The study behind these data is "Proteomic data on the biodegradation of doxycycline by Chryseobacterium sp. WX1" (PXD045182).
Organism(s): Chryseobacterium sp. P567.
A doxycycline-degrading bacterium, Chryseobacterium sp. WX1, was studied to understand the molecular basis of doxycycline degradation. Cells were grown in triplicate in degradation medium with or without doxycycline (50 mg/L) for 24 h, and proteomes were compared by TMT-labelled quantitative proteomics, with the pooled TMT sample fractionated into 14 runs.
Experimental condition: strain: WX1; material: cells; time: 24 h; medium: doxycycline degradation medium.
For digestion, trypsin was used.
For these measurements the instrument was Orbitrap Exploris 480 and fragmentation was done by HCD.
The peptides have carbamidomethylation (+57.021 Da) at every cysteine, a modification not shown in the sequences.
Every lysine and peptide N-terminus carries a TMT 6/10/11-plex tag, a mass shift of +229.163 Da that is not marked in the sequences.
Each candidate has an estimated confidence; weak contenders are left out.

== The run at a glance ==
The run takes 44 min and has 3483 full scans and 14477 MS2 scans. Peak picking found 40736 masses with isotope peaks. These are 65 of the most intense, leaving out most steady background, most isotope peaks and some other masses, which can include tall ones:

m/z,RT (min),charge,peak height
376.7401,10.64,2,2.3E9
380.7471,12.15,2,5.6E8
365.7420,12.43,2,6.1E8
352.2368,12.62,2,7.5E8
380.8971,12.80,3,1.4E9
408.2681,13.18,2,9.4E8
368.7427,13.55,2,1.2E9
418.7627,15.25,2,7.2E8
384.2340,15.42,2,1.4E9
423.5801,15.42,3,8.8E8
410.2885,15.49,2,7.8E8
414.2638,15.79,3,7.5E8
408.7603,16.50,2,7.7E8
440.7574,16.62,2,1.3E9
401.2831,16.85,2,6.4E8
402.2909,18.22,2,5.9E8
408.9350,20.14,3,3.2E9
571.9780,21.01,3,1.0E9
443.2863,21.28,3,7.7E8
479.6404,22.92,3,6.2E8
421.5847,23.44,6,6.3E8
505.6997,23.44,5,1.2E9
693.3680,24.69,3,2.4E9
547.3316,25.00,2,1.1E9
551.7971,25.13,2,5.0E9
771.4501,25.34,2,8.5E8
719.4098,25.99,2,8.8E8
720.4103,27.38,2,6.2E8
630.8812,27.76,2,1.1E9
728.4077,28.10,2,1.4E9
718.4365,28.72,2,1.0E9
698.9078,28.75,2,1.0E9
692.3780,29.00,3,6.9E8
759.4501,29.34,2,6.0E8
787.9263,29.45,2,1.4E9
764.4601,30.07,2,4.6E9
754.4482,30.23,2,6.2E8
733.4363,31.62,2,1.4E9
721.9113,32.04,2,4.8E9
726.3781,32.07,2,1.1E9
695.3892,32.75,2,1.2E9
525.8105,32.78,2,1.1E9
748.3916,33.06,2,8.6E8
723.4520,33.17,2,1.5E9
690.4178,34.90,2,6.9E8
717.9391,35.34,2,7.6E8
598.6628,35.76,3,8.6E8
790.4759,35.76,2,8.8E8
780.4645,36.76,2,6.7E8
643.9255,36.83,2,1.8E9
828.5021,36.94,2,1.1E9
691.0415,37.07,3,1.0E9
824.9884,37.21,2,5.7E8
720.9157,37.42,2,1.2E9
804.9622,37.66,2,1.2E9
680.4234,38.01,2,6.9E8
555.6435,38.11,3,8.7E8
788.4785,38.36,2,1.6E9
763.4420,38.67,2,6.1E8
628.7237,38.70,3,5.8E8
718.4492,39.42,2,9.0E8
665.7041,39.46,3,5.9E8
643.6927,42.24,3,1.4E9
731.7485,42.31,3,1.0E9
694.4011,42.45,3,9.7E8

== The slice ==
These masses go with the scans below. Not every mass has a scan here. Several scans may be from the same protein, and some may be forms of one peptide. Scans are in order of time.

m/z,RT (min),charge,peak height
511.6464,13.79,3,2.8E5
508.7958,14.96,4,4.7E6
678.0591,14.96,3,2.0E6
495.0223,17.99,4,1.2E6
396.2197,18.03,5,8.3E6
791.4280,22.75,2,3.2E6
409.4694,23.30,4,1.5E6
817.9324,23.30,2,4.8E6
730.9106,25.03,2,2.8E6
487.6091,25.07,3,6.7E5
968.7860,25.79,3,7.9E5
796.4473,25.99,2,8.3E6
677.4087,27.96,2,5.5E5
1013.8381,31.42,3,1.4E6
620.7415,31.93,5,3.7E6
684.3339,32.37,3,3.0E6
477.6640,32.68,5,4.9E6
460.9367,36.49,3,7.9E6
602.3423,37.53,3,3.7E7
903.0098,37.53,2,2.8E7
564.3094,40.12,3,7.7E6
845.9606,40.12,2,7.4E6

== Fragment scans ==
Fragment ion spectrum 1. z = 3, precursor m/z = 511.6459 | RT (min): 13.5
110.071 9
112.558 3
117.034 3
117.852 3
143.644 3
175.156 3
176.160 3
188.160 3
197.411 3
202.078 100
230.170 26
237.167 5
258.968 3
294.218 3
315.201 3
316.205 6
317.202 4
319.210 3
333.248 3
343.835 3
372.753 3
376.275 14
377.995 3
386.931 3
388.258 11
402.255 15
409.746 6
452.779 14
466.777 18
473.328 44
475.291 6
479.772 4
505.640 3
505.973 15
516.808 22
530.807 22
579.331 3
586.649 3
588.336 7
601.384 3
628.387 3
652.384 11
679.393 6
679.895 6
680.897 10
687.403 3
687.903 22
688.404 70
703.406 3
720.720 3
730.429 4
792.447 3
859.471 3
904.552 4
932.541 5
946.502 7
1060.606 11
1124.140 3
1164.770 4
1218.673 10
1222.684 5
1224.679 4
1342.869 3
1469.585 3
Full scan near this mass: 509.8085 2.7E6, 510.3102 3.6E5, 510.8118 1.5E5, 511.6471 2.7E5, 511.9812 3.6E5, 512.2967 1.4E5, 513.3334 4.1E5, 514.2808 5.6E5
Putative peptide: KSEEQPK
Posterior probability: 99%
Protein: Dihydrolipoamide acetyltransferase component of pyruvate dehydrogenase complex (EU348_21620, A0A411DTF4, Chryseobacterium indologenes)
Fragment ions:
- 376.275: y1
- 473.328: y2
- 237.167: y2(2+)
- 601.384: y3
- 730.429: y4
- 859.471: y5
- 946.502: y6
- 294.218: b1(2+)
- 402.255: b3(2+)
- 932.541: b4
- 466.777: b4(2+)
- 1060.606: b5
- 530.807: b5(2+)
- 579.331: b6(2+)
- 904.552: a4
- 505.640: precursor-H2O(3+)
- 505.973: precursor-NH3(3+)
- 230.170: whole tag

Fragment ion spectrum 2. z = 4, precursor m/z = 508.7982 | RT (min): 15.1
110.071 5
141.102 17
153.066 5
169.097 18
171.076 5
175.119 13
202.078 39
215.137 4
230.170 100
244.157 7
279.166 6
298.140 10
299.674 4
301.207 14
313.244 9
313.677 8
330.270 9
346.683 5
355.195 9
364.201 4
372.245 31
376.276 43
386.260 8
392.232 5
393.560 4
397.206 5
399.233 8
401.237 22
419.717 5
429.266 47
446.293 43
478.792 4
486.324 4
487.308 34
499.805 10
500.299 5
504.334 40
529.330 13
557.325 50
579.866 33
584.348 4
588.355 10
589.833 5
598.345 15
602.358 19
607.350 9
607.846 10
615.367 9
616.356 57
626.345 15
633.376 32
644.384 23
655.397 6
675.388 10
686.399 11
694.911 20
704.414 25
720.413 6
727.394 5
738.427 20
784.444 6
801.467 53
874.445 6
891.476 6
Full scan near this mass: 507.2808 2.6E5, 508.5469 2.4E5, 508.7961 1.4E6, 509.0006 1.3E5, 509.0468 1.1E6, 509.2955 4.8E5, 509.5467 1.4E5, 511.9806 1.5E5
Putative peptide: AAGQSTEKPAEQK
Posterior probability: 99%
Protein: Dihydrolipoamide acetyltransferase component of pyruvate dehydrogenase complex (EU348_21620, A0A411DTF4, Chryseobacterium indologenes)
Fragment ions:
- 376.276: y1
- 504.334: y2
- 633.376: y3
- 704.414: y4
- 801.467: y5
- 401.237: y5(2+)
- 579.866: y6(2+)
- 644.384: y7(2+)
- 694.911: y8(2+)
- 738.427: y9(2+)
- 301.207: b1
- 372.245: b2
- 429.266: b3
- 557.325: b4
- 874.445: b7
- 616.356: b8(2+)
- 486.324: y2-H2O
- 487.308: y2-NH3
- 244.157: y2-NH3(2+)
- 615.367: y3-H2O
- 686.399: y4-H2O
- 784.444: y5-NH3
- 392.232: y5-H2O(2+)
- 626.345: b5-H2O
- 727.394: b6-H2O
- 607.350: b8-H2O(2+)
- 607.846: b8-NH3(2+)
- 529.330: a4
- 141.102: internal PA-CO
- 169.097: internal PA
- 298.140: internal PAE
- 588.355: internal TEK
- 655.397: internal EKPA
- 675.388: internal STEK
- 230.170: whole tag

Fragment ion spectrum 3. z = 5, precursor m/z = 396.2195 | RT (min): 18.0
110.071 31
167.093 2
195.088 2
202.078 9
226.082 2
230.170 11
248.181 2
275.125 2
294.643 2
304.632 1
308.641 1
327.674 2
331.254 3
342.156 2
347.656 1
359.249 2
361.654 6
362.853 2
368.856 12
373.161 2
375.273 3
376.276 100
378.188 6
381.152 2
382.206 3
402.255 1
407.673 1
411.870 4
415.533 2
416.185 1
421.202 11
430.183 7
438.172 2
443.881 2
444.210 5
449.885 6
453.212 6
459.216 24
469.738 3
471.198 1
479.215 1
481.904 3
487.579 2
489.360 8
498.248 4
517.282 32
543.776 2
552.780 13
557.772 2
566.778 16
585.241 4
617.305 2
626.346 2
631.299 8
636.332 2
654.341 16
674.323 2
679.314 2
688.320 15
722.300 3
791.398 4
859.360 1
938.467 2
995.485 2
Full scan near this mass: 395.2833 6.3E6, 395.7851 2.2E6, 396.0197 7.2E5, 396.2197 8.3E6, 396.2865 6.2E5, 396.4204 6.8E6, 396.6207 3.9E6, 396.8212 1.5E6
Putative peptide: TADHHFGHENIIK
Posterior probability: 99%
Protein: Metallophosphoesterase family protein (CRDW_34270, A0ABM8KAI7, Chryseobacterium gambrini)
Fragment ions:
- 376.276: y1
- 489.360: y2
- 402.255: b2
- 517.282: b3
- 654.341: b4
- 327.674: b4(2+)
- 791.398: b5
- 938.467: b6
- 469.738: b6(2+)
- 995.485: b7
- 498.248: b7(2+)
- 566.778: b8(2+)
- 378.188: b8(3+)
- 631.299: b9(2+)
- 421.202: b9(3+)
- 688.320: b10(2+)
- 459.216: b10(3+)
- 359.249: y1-NH3
- 636.332: b4-H2O
- 557.772: b8-H2O(2+)
- 679.314: b10-H2O(2+)
- 626.346: a4
- 167.093: internal GH-CO
- 195.088: internal GH
- 275.125: internal HH
- 342.156: internal HFG
- 381.152: internal HEN
- 438.172: internal GHEN
- 471.198: internal FGHE
- 479.215: internal HHFG
- 110.071: imm. H
- 230.170: whole tag

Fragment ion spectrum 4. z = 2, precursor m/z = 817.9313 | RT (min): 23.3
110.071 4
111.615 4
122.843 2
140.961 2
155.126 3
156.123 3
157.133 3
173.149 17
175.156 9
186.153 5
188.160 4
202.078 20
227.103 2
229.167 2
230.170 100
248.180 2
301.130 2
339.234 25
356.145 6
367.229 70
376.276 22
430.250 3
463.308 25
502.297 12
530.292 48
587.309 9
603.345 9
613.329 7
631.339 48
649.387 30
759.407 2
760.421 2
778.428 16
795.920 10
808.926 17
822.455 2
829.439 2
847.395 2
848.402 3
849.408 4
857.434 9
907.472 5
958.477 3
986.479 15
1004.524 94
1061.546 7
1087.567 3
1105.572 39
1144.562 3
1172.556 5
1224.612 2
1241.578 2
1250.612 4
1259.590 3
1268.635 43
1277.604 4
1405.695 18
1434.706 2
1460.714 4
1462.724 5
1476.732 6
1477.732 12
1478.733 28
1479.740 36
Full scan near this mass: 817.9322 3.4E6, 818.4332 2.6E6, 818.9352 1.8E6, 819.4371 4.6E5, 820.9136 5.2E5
Putative peptide: HYTPEEWSK
Posterior probability: 99%
Protein: a variant or close relative of GMP reductase (guaC, A0A0N0ZUN2, Chryseobacterium indologenes)
Fragment ions:
- 376.276: y1
- 463.308: y2
- 649.387: y3
- 778.428: y4
- 907.472: y5
- 1004.524: y6
- 1105.572: y7
- 1268.635: y8
- 367.229: b1
- 530.292: b2
- 631.339: b3
- 857.434: b5
- 986.479: b6
- 1172.556: b7
- 1259.590: b8
- 760.421: y4-H2O
- 1087.567: y7-H2O
- 613.329: b3-H2O
- 1241.578: b8-H2O
- 339.234: a1
- 502.297: a2
- 603.345: a3
- 829.439: a5
- 958.477: a6
- 1144.562: a7
- 808.926: precursor-H2O(2+)
- 227.103: internal PE
- 356.145: internal PEE
- 110.071: imm. H
- 230.170: whole tag

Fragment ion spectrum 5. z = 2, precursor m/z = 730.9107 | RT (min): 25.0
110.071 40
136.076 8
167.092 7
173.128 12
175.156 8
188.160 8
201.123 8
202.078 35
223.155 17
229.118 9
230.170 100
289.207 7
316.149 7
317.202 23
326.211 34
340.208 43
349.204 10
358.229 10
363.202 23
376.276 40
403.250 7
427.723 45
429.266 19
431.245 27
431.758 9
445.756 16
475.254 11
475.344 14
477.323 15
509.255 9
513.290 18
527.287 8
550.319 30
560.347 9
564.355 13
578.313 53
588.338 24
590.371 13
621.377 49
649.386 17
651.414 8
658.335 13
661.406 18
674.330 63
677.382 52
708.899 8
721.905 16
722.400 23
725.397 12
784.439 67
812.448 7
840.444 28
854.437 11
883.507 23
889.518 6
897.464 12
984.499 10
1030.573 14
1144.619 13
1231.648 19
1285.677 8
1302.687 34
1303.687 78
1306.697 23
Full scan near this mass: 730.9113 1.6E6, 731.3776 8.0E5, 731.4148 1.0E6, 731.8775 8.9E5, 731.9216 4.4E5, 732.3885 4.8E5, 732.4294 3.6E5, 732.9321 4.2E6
Putative peptide: SNFVYGSTK
Posterior probability: 99%
Protein: SDR family NAD(P)-dependent oxidoreductase (EG352_12630, A0A5R9PSZ6, Chryseobacterium indologenes)
Fragment ions:
- 376.276: y1
- 477.323: y2
- 564.355: y3
- 621.377: y4
- 784.439: y5
- 883.507: y6
- 1030.573: y7
- 1144.619: y8
- 317.202: b1
- 431.245: b2
- 578.313: b3
- 677.382: b4
- 840.444: b5
- 897.464: b6
- 984.499: b7
- 289.207: a1
- 403.250: a2
- 550.319: a3
- 649.386: a4
- 812.448: a5
- 721.905: precursor-H2O(2+)
- 722.400: precursor-NH3(2+)
- 136.076: imm. Y
- 230.170: whole tag

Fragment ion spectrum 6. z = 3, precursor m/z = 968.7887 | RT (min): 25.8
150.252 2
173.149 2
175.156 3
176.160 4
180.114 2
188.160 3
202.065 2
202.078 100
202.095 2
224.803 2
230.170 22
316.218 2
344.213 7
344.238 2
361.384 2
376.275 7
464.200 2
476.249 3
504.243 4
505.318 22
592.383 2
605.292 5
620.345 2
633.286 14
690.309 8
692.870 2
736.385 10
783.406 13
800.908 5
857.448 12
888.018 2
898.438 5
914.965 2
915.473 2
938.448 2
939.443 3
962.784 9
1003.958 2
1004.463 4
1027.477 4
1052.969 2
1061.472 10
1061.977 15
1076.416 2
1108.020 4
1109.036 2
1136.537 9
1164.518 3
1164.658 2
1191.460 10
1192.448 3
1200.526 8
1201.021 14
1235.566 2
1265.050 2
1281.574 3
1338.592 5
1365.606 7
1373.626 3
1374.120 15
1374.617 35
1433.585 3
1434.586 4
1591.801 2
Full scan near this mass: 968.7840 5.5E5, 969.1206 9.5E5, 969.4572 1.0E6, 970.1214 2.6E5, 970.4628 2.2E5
Putative peptide: NCEGPCEDLESKEDYDEK
Posterior probability: 99%
Protein: UvrABC system protein C (uvrC, A0A411DPB2, Chryseobacterium indologenes)
Fragment ions:
- 376.275: y1
- 505.318: y2
- 620.345: y3
- 783.406: y4
- 898.438: y5
- 1027.477: y6
- 692.870: y7(2+)
- 736.385: y8(2+)
- 800.908: y9(2+)
- 857.448: y10(2+)
- 914.965: y11(2+)
- 1108.020: y14(2+)
- 1136.537: y15(2+)
- 344.213: b1
- 504.243: b2
- 633.286: b3
- 690.309: b4
- 1191.460: b8
- 1433.585: b10
- 939.443: b12(2+)
- 1003.958: b13(2+)
- 1061.472: b14(2+)
- 1200.526: b16(2+)
- 1265.050: b17(2+)
- 1052.969: b14-NH3(2+)
- 316.218: a1
- 476.249: a2
- 605.292: a3
- 962.784: precursor-H2O(3+)
- 230.170: whole tag
- 915.473: y11(2+) 13C
- 1004.463: b13(2+) 13C
- 1061.977: b14(2+) 13C
- 1201.021: b16(2+) 13C
- 1434.586: b10 13C

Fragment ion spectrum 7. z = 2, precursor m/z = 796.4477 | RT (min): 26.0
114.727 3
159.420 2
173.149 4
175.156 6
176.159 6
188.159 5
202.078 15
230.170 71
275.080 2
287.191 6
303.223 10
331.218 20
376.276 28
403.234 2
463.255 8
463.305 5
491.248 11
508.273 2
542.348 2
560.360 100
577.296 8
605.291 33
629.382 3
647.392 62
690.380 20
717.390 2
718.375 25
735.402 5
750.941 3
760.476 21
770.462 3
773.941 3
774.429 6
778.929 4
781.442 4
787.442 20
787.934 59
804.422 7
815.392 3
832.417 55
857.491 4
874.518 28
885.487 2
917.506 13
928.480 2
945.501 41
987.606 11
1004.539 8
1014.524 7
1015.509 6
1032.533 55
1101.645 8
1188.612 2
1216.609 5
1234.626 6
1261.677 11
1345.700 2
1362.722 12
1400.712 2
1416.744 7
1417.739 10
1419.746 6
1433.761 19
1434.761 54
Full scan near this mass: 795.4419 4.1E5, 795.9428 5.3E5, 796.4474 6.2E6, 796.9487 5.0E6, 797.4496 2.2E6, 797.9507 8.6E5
Putative peptide: TCNLNLSPSK
Posterior probability: 99%
Protein: UvrABC system protein C (uvrC, A0A411DPB2, Chryseobacterium indologenes)
Fragment ions:
- 376.276: y1
- 463.305: y2
- 560.360: y3
- 647.392: y4
- 760.476: y5
- 874.518: y6
- 987.606: y7
- 1101.645: y8
- 1261.677: y9
- 331.218: b1
- 491.248: b2
- 605.291: b3
- 718.375: b4
- 832.417: b5
- 945.501: b6
- 1032.533: b7
- 1216.609: b9
- 542.348: y3-H2O
- 629.382: y4-H2O
- 857.491: y6-NH3
- 815.392: b5-NH3
- 928.480: b6-NH3
- 1014.524: b7-H2O
- 1015.509: b7-NH3
- 303.223: a1
- 463.255: a2
- 577.296: a3
- 690.380: a4
- 804.422: a5
- 917.506: a6
- 1004.539: a7
- 787.442: precursor-H2O(2+)
- 787.934: precursor-NH3(2+)
- 275.080: internal CN
- 230.170: whole tag

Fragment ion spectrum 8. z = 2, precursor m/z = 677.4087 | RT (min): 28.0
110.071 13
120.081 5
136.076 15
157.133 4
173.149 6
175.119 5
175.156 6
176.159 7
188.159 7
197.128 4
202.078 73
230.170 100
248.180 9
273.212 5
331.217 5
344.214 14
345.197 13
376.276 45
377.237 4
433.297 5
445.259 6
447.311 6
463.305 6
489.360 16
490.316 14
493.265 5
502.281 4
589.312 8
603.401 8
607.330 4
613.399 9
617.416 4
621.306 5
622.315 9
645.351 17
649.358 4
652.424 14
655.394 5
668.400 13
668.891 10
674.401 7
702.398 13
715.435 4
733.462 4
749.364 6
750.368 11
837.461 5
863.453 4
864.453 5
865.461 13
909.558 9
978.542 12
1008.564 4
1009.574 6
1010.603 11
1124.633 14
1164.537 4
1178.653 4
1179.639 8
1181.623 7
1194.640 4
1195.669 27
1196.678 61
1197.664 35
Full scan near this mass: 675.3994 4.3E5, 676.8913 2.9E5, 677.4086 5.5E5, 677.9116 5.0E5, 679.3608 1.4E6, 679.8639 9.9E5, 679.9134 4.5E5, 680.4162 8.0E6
Putative peptide: NTGSLYLK
Posterior probability: 99%
Protein: Diacylglyceryl transferase (EU348_19100, A0A411DS62, Chryseobacterium indologenes)
Fragment ions:
- 376.276: y1
- 489.360: y2
- 652.424: y3
- 909.558: y6
- 1010.603: y7
- 344.214: b1
- 445.259: b2
- 502.281: b3
- 589.312: b4
- 702.398: b5
- 865.461: b6
- 978.542: b7
- 674.401: a5
- 837.461: a6
- 668.400: precursor-H2O(2+)
- 668.891: precursor-NH3(2+)
- 136.076: imm. Y
- 230.170: whole tag
Likely co-fragmented peptide: DFEQLGGK (2+), giving y2 433.297, y3 490.316, y4 603.401, b3 621.306, b4 749.364

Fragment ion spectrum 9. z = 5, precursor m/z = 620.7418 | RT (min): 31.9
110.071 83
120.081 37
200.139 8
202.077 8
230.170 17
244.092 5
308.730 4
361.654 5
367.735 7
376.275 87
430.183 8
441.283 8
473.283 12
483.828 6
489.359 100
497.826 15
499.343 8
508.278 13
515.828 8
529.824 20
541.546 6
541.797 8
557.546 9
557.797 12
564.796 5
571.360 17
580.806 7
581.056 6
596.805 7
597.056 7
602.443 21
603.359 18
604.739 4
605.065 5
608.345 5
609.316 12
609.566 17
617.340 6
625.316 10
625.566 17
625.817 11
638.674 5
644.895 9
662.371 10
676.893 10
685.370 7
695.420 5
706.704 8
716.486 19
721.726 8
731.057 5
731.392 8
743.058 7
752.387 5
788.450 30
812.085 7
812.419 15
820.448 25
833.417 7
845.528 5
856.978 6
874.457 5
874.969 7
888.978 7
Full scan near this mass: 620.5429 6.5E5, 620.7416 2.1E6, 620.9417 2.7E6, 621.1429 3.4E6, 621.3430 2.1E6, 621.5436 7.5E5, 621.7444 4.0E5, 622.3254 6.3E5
Compared with scan 3, the neutral mass is about 1122.61 Da heavier. Recurring here: that scan's y1 and y2. Moved by the same mass, divided by the ion's charge: that scan's b4(2+) to 888.978 (b11(2+) here), b8(3+) to 752.387 (b15(3+) here), b10(3+) to 833.417 (b17(3+) here).
Putative peptide: M(+15.99)KPNIFFTADHHFGHENIIK
Posterior probability: 99%
Protein: Metallophosphoesterase family protein (CRDW_34270, A0ABM8KAI7, Chryseobacterium gambrini)
Fragment ions:
- 376.275: y1
- 489.359: y2
- 602.443: y3
- 716.486: y4
- 845.528: y5
- 662.371: y9(2+)
- 874.457: y13(2+)
- 367.735: b2(2+)
- 473.283: b4(2+)
- 529.824: b5(2+)
- 603.359: b6(2+)
- 676.893: b7(2+)
- 820.448: b10(2+)
- 888.978: b11(2+)
- 638.674: b12(3+)
- 706.704: b14(3+)
- 752.387: b15(3+)
- 833.417: b17(3+)
- 617.340: precursor-NH3(5+)
- 244.092: internal EN
- 110.071: imm. H
- 120.081: imm. F
- 230.170: whole tag

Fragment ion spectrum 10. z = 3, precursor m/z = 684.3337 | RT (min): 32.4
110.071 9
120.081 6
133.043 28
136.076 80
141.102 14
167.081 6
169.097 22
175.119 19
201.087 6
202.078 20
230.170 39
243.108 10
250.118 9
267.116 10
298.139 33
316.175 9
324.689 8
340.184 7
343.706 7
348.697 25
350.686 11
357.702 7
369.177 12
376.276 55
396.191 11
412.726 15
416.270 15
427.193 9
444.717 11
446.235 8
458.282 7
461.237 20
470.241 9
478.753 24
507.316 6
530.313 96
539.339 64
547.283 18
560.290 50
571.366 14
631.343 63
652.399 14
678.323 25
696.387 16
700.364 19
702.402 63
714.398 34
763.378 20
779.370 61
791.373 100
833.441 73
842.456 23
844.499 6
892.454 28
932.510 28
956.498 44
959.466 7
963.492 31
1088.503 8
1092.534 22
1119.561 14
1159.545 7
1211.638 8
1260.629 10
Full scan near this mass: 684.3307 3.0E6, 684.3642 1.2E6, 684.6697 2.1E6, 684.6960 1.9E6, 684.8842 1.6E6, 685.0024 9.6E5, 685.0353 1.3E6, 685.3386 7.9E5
Putative peptide: CAVACPAEAITMTAAER
Posterior probability: 99%
Protein: NADH-quinone oxidoreductase subunit I (nuoI, A0A1Z3W833, Chryseobacterium indologenes)
Fragment ions:
- 175.119: y1
- 446.235: y4
- 547.283: y5
- 678.323: y6
- 779.370: y7
- 892.454: y8
- 963.492: y9
- 1092.534: y10
- 1260.629: y12
- 461.237: b2
- 631.343: b4
- 791.373: b5
- 959.466: b7
- 1088.503: b8
- 1159.545: b9
- 763.378: a5
- 298.139: internal PAE
- 369.177: internal PAEA
- 133.043: imm. C(cam)
- 230.170: whole tag

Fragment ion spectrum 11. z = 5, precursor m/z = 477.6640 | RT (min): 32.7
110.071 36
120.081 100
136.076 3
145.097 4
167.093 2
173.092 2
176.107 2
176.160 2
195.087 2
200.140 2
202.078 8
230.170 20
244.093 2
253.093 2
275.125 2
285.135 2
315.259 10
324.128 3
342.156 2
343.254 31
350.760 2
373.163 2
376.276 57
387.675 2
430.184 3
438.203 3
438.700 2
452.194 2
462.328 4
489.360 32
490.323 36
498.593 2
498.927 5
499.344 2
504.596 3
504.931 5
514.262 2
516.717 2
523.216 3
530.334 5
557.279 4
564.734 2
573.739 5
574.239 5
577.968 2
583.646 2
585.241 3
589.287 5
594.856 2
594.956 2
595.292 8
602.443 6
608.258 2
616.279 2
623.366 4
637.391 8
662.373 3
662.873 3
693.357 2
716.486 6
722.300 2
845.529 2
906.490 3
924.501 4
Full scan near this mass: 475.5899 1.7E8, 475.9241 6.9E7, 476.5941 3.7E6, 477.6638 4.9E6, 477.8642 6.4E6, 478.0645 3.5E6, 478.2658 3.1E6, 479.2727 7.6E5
Against scan 3, this peptide measures about 407.22 Da heavier. Recurring here: scan 3's y1 and y2. Shifted by that mass, divided by the ion's charge: that scan's b3 to 924.501 (b6 here), b10(3+) to 594.956 (b13(3+) here).
Putative peptide: IFFTADHHFGHENIIK
Posterior probability: 99%
Protein: Metallophosphoesterase family protein (CRDW_34270, A0ABM8KAI7, Chryseobacterium gambrini)
Fragment ions:
- 376.276: y1
- 489.360: y2
- 602.443: y3
- 716.486: y4
- 845.529: y5
- 662.373: y9(2+)
- 343.254: b1
- 490.323: b2
- 637.391: b3
- 924.501: b6
- 594.956: b13(3+)
- 906.490: b6-H2O
- 315.259: a1
- 462.328: a2
- 145.097: internal TA-CO
- 167.093: internal GH-CO
- 173.092: internal TA
- 195.087: internal GH
- 244.093: internal EN
- 253.093: internal DH
- 275.125: internal HH
- 285.135: internal HF
- 324.128: internal ADH
- 342.156: internal HFG
- 110.071: imm. H
- 120.081: imm. F
- 230.170: whole tag
- 662.873: y9(2+) 13C

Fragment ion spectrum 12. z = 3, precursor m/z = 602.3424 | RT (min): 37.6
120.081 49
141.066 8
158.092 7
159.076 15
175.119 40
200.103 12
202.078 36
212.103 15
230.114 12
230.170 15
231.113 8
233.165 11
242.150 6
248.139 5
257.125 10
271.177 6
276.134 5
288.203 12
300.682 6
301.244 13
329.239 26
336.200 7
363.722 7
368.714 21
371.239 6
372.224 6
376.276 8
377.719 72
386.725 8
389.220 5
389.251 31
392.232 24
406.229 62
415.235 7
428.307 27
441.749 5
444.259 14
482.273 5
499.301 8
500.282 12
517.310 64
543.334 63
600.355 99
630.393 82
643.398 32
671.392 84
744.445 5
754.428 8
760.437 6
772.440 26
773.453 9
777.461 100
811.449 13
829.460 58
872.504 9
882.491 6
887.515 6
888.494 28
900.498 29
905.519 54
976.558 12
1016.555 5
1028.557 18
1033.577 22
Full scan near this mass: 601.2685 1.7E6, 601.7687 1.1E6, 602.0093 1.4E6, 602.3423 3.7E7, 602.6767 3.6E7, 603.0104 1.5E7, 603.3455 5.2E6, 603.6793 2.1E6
Putative peptide: VVDGATGAQFLQTLR
Posterior probability: 99%
Protein: Dihydrolipoamide acetyltransferase component of pyruvate dehydrogenase complex (EU348_21620, A0A411DTF4, Chryseobacterium indologenes)
Fragment ions:
- 175.119: y1
- 288.203: y2
- 389.251: y3
- 517.310: y4
- 630.393: y5
- 777.461: y6
- 905.519: y7
- 976.558: y8
- 1033.577: y9
- 329.239: b1
- 428.307: b2
- 543.334: b3
- 600.355: b4
- 671.392: b5
- 772.440: b6
- 829.460: b7
- 900.498: b8
- 1028.557: b9
- 158.092: y1-NH3
- 271.177: y2-NH3
- 371.239: y3-H2O
- 372.224: y3-NH3
- 499.301: y4-H2O
- 500.282: y4-NH3
- 760.437: y6-NH3
- 887.515: y7-H2O
- 888.494: y7-NH3
- 444.259: y7-H2O(2+)
- 1016.555: y9-NH3
- 754.428: b6-H2O
- 811.449: b7-H2O
- 882.491: b8-H2O
- 301.244: a1
- 643.398: a5
- 744.445: a6
- 872.504: a8
- 141.066: internal TG-H2O
- 159.076: internal TG
- 200.103: internal AQ
- 212.103: internal QT-H2O
- 230.114: internal QT
- 242.150: internal LQ
- 248.139: internal QF-CO
- 257.125: internal GAQ
- 276.134: internal QF
- 389.220: internal QFL
- 120.081: imm. F
- 230.170: whole tag

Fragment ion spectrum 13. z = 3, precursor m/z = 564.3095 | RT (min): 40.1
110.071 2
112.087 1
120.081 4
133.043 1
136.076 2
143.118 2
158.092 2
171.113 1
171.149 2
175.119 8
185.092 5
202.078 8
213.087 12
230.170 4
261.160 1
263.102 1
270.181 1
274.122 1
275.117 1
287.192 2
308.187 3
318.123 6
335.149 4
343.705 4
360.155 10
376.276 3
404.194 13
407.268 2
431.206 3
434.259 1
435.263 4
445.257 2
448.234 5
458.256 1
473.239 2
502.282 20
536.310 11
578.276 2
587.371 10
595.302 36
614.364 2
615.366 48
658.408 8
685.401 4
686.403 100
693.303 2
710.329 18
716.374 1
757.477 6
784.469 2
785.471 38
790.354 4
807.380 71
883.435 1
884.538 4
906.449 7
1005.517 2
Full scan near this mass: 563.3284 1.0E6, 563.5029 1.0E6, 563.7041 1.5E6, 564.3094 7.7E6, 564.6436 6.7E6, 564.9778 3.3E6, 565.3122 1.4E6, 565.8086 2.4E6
Putative peptide: GGTGLAVVPDFLCR
Posterior probability: 99%
Protein: LysR family transcriptional regulator (EU348_15635, A0A411DQ74, Chryseobacterium indologenes)
Fragment ions:
- 175.119: y1
- 335.149: y2
- 448.234: y3
- 595.302: y4
- 710.329: y5
- 807.380: y6
- 404.194: y6(2+)
- 906.449: y7
- 1005.517: y8
- 287.192: b1
- 445.257: b3
- 502.282: b4
- 615.366: b5
- 686.403: b6
- 785.471: b7
- 884.538: b8
- 158.092: y1-NH3
- 318.123: y2-NH3
- 431.206: y3-NH3
- 578.276: y4-NH3
- 693.303: y5-NH3
- 790.354: y6-NH3
- 587.371: a5
- 658.408: a6
- 757.477: a7
- 143.118: internal GL-CO
- 171.113: internal GL
- 185.092: internal PD-CO
- 213.087: internal PD
- 261.160: internal FL
- 263.102: internal DF
- 270.181: internal AVV
- 274.122: internal LC
- 360.155: internal PDF
- 473.239: internal PDFL
- 112.087: imm. R-NH3
- 120.081: imm. F
- 133.043: imm. C(cam)
- 230.170: whole tag

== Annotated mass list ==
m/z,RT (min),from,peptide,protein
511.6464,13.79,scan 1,KSEEQPK,Dihydrolipoamide acetyltransferase component of pyruvate dehydrogenase complex (A0A411DTF4)
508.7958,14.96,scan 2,AAGQSTEKPAEQK,Dihydrolipoamide acetyltransferase component of pyruvate dehydrogenase complex (A0A411DTF4)
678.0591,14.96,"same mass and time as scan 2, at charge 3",AAGQSTEKPAEQK,Dihydrolipoamide acetyltransferase component of pyruvate dehydrogenase complex (A0A411DTF4)
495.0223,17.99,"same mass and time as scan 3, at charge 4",TADHHFGHENIIK,Metallophosphoesterase family protein (A0ABM8KAI7)
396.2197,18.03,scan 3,TADHHFGHENIIK,Metallophosphoesterase family protein (A0ABM8KAI7)
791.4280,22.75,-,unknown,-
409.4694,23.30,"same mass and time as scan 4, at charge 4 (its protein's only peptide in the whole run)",HYTPEEWSK,a variant or close relative of guaC (rests on one peptide)
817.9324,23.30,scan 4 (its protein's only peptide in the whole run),HYTPEEWSK,a variant or close relative of guaC (rests on one peptide)
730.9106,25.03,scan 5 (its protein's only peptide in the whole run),SNFVYGSTK,SDR family NAD(P)-dependent oxidoreductase (A0A5R9PSZ6) (rests on one peptide)
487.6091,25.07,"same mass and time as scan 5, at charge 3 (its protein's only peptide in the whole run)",SNFVYGSTK,SDR family NAD(P)-dependent oxidoreductase (A0A5R9PSZ6) (rests on one peptide)
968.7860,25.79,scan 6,NCEGPCEDLESKEDYDEK,uvrC
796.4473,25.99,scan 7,TCNLNLSPSK,uvrC
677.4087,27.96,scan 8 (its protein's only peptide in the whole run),NTGSLYLK,Diacylglyceryl transferase (A0A411DS62) (rests on one peptide)
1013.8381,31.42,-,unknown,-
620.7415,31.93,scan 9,M(+15.99)KPNIFFTADHHFGHENIIK,Metallophosphoesterase family protein (A0ABM8KAI7)
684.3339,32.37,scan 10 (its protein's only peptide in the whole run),CAVACPAEAITMTAAER,nuoI (rests on one peptide)
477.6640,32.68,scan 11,IFFTADHHFGHENIIK,Metallophosphoesterase family protein (A0ABM8KAI7)
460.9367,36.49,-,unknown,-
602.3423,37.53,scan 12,VVDGATGAQFLQTLR,Dihydrolipoamide acetyltransferase component of pyruvate dehydrogenase complex (A0A411DTF4)
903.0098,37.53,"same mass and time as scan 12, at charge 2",VVDGATGAQFLQTLR,Dihydrolipoamide acetyltransferase component of pyruvate dehydrogenase complex (A0A411DTF4)
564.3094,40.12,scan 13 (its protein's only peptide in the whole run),GGTGLAVVPDFLCR,LysR family transcriptional regulator (A0A411DQ74) (rests on one peptide)
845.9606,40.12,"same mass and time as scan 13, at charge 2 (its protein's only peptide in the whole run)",GGTGLAVVPDFLCR,LysR family transcriptional regulator (A0A411DQ74) (rests on one peptide)

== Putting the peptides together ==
- Scans 1, 2 and 12: 3 peptides of Dihydrolipoamide acetyltransferase component of pyruvate dehydrogenase complex (EU348_21620, A0A411DTF4, Chryseobacterium indologenes). These scans cover residues 101-107, 211-223 and 506-520 of its 531 residues.
- Scans 3, 9 and 11: 3 peptides of Metallophosphoesterase family protein (CRDW_34270, A0ABM8KAI7, Chryseobacterium gambrini). These scans cover residues 1-20 of its 187 residues.
- Scans 6 and 7: 2 peptides of UvrABC system protein C (uvrC, A0A411DPB2, Chryseobacterium indologenes). These scans cover residues 151-160 and 176-193 of its 597 residues.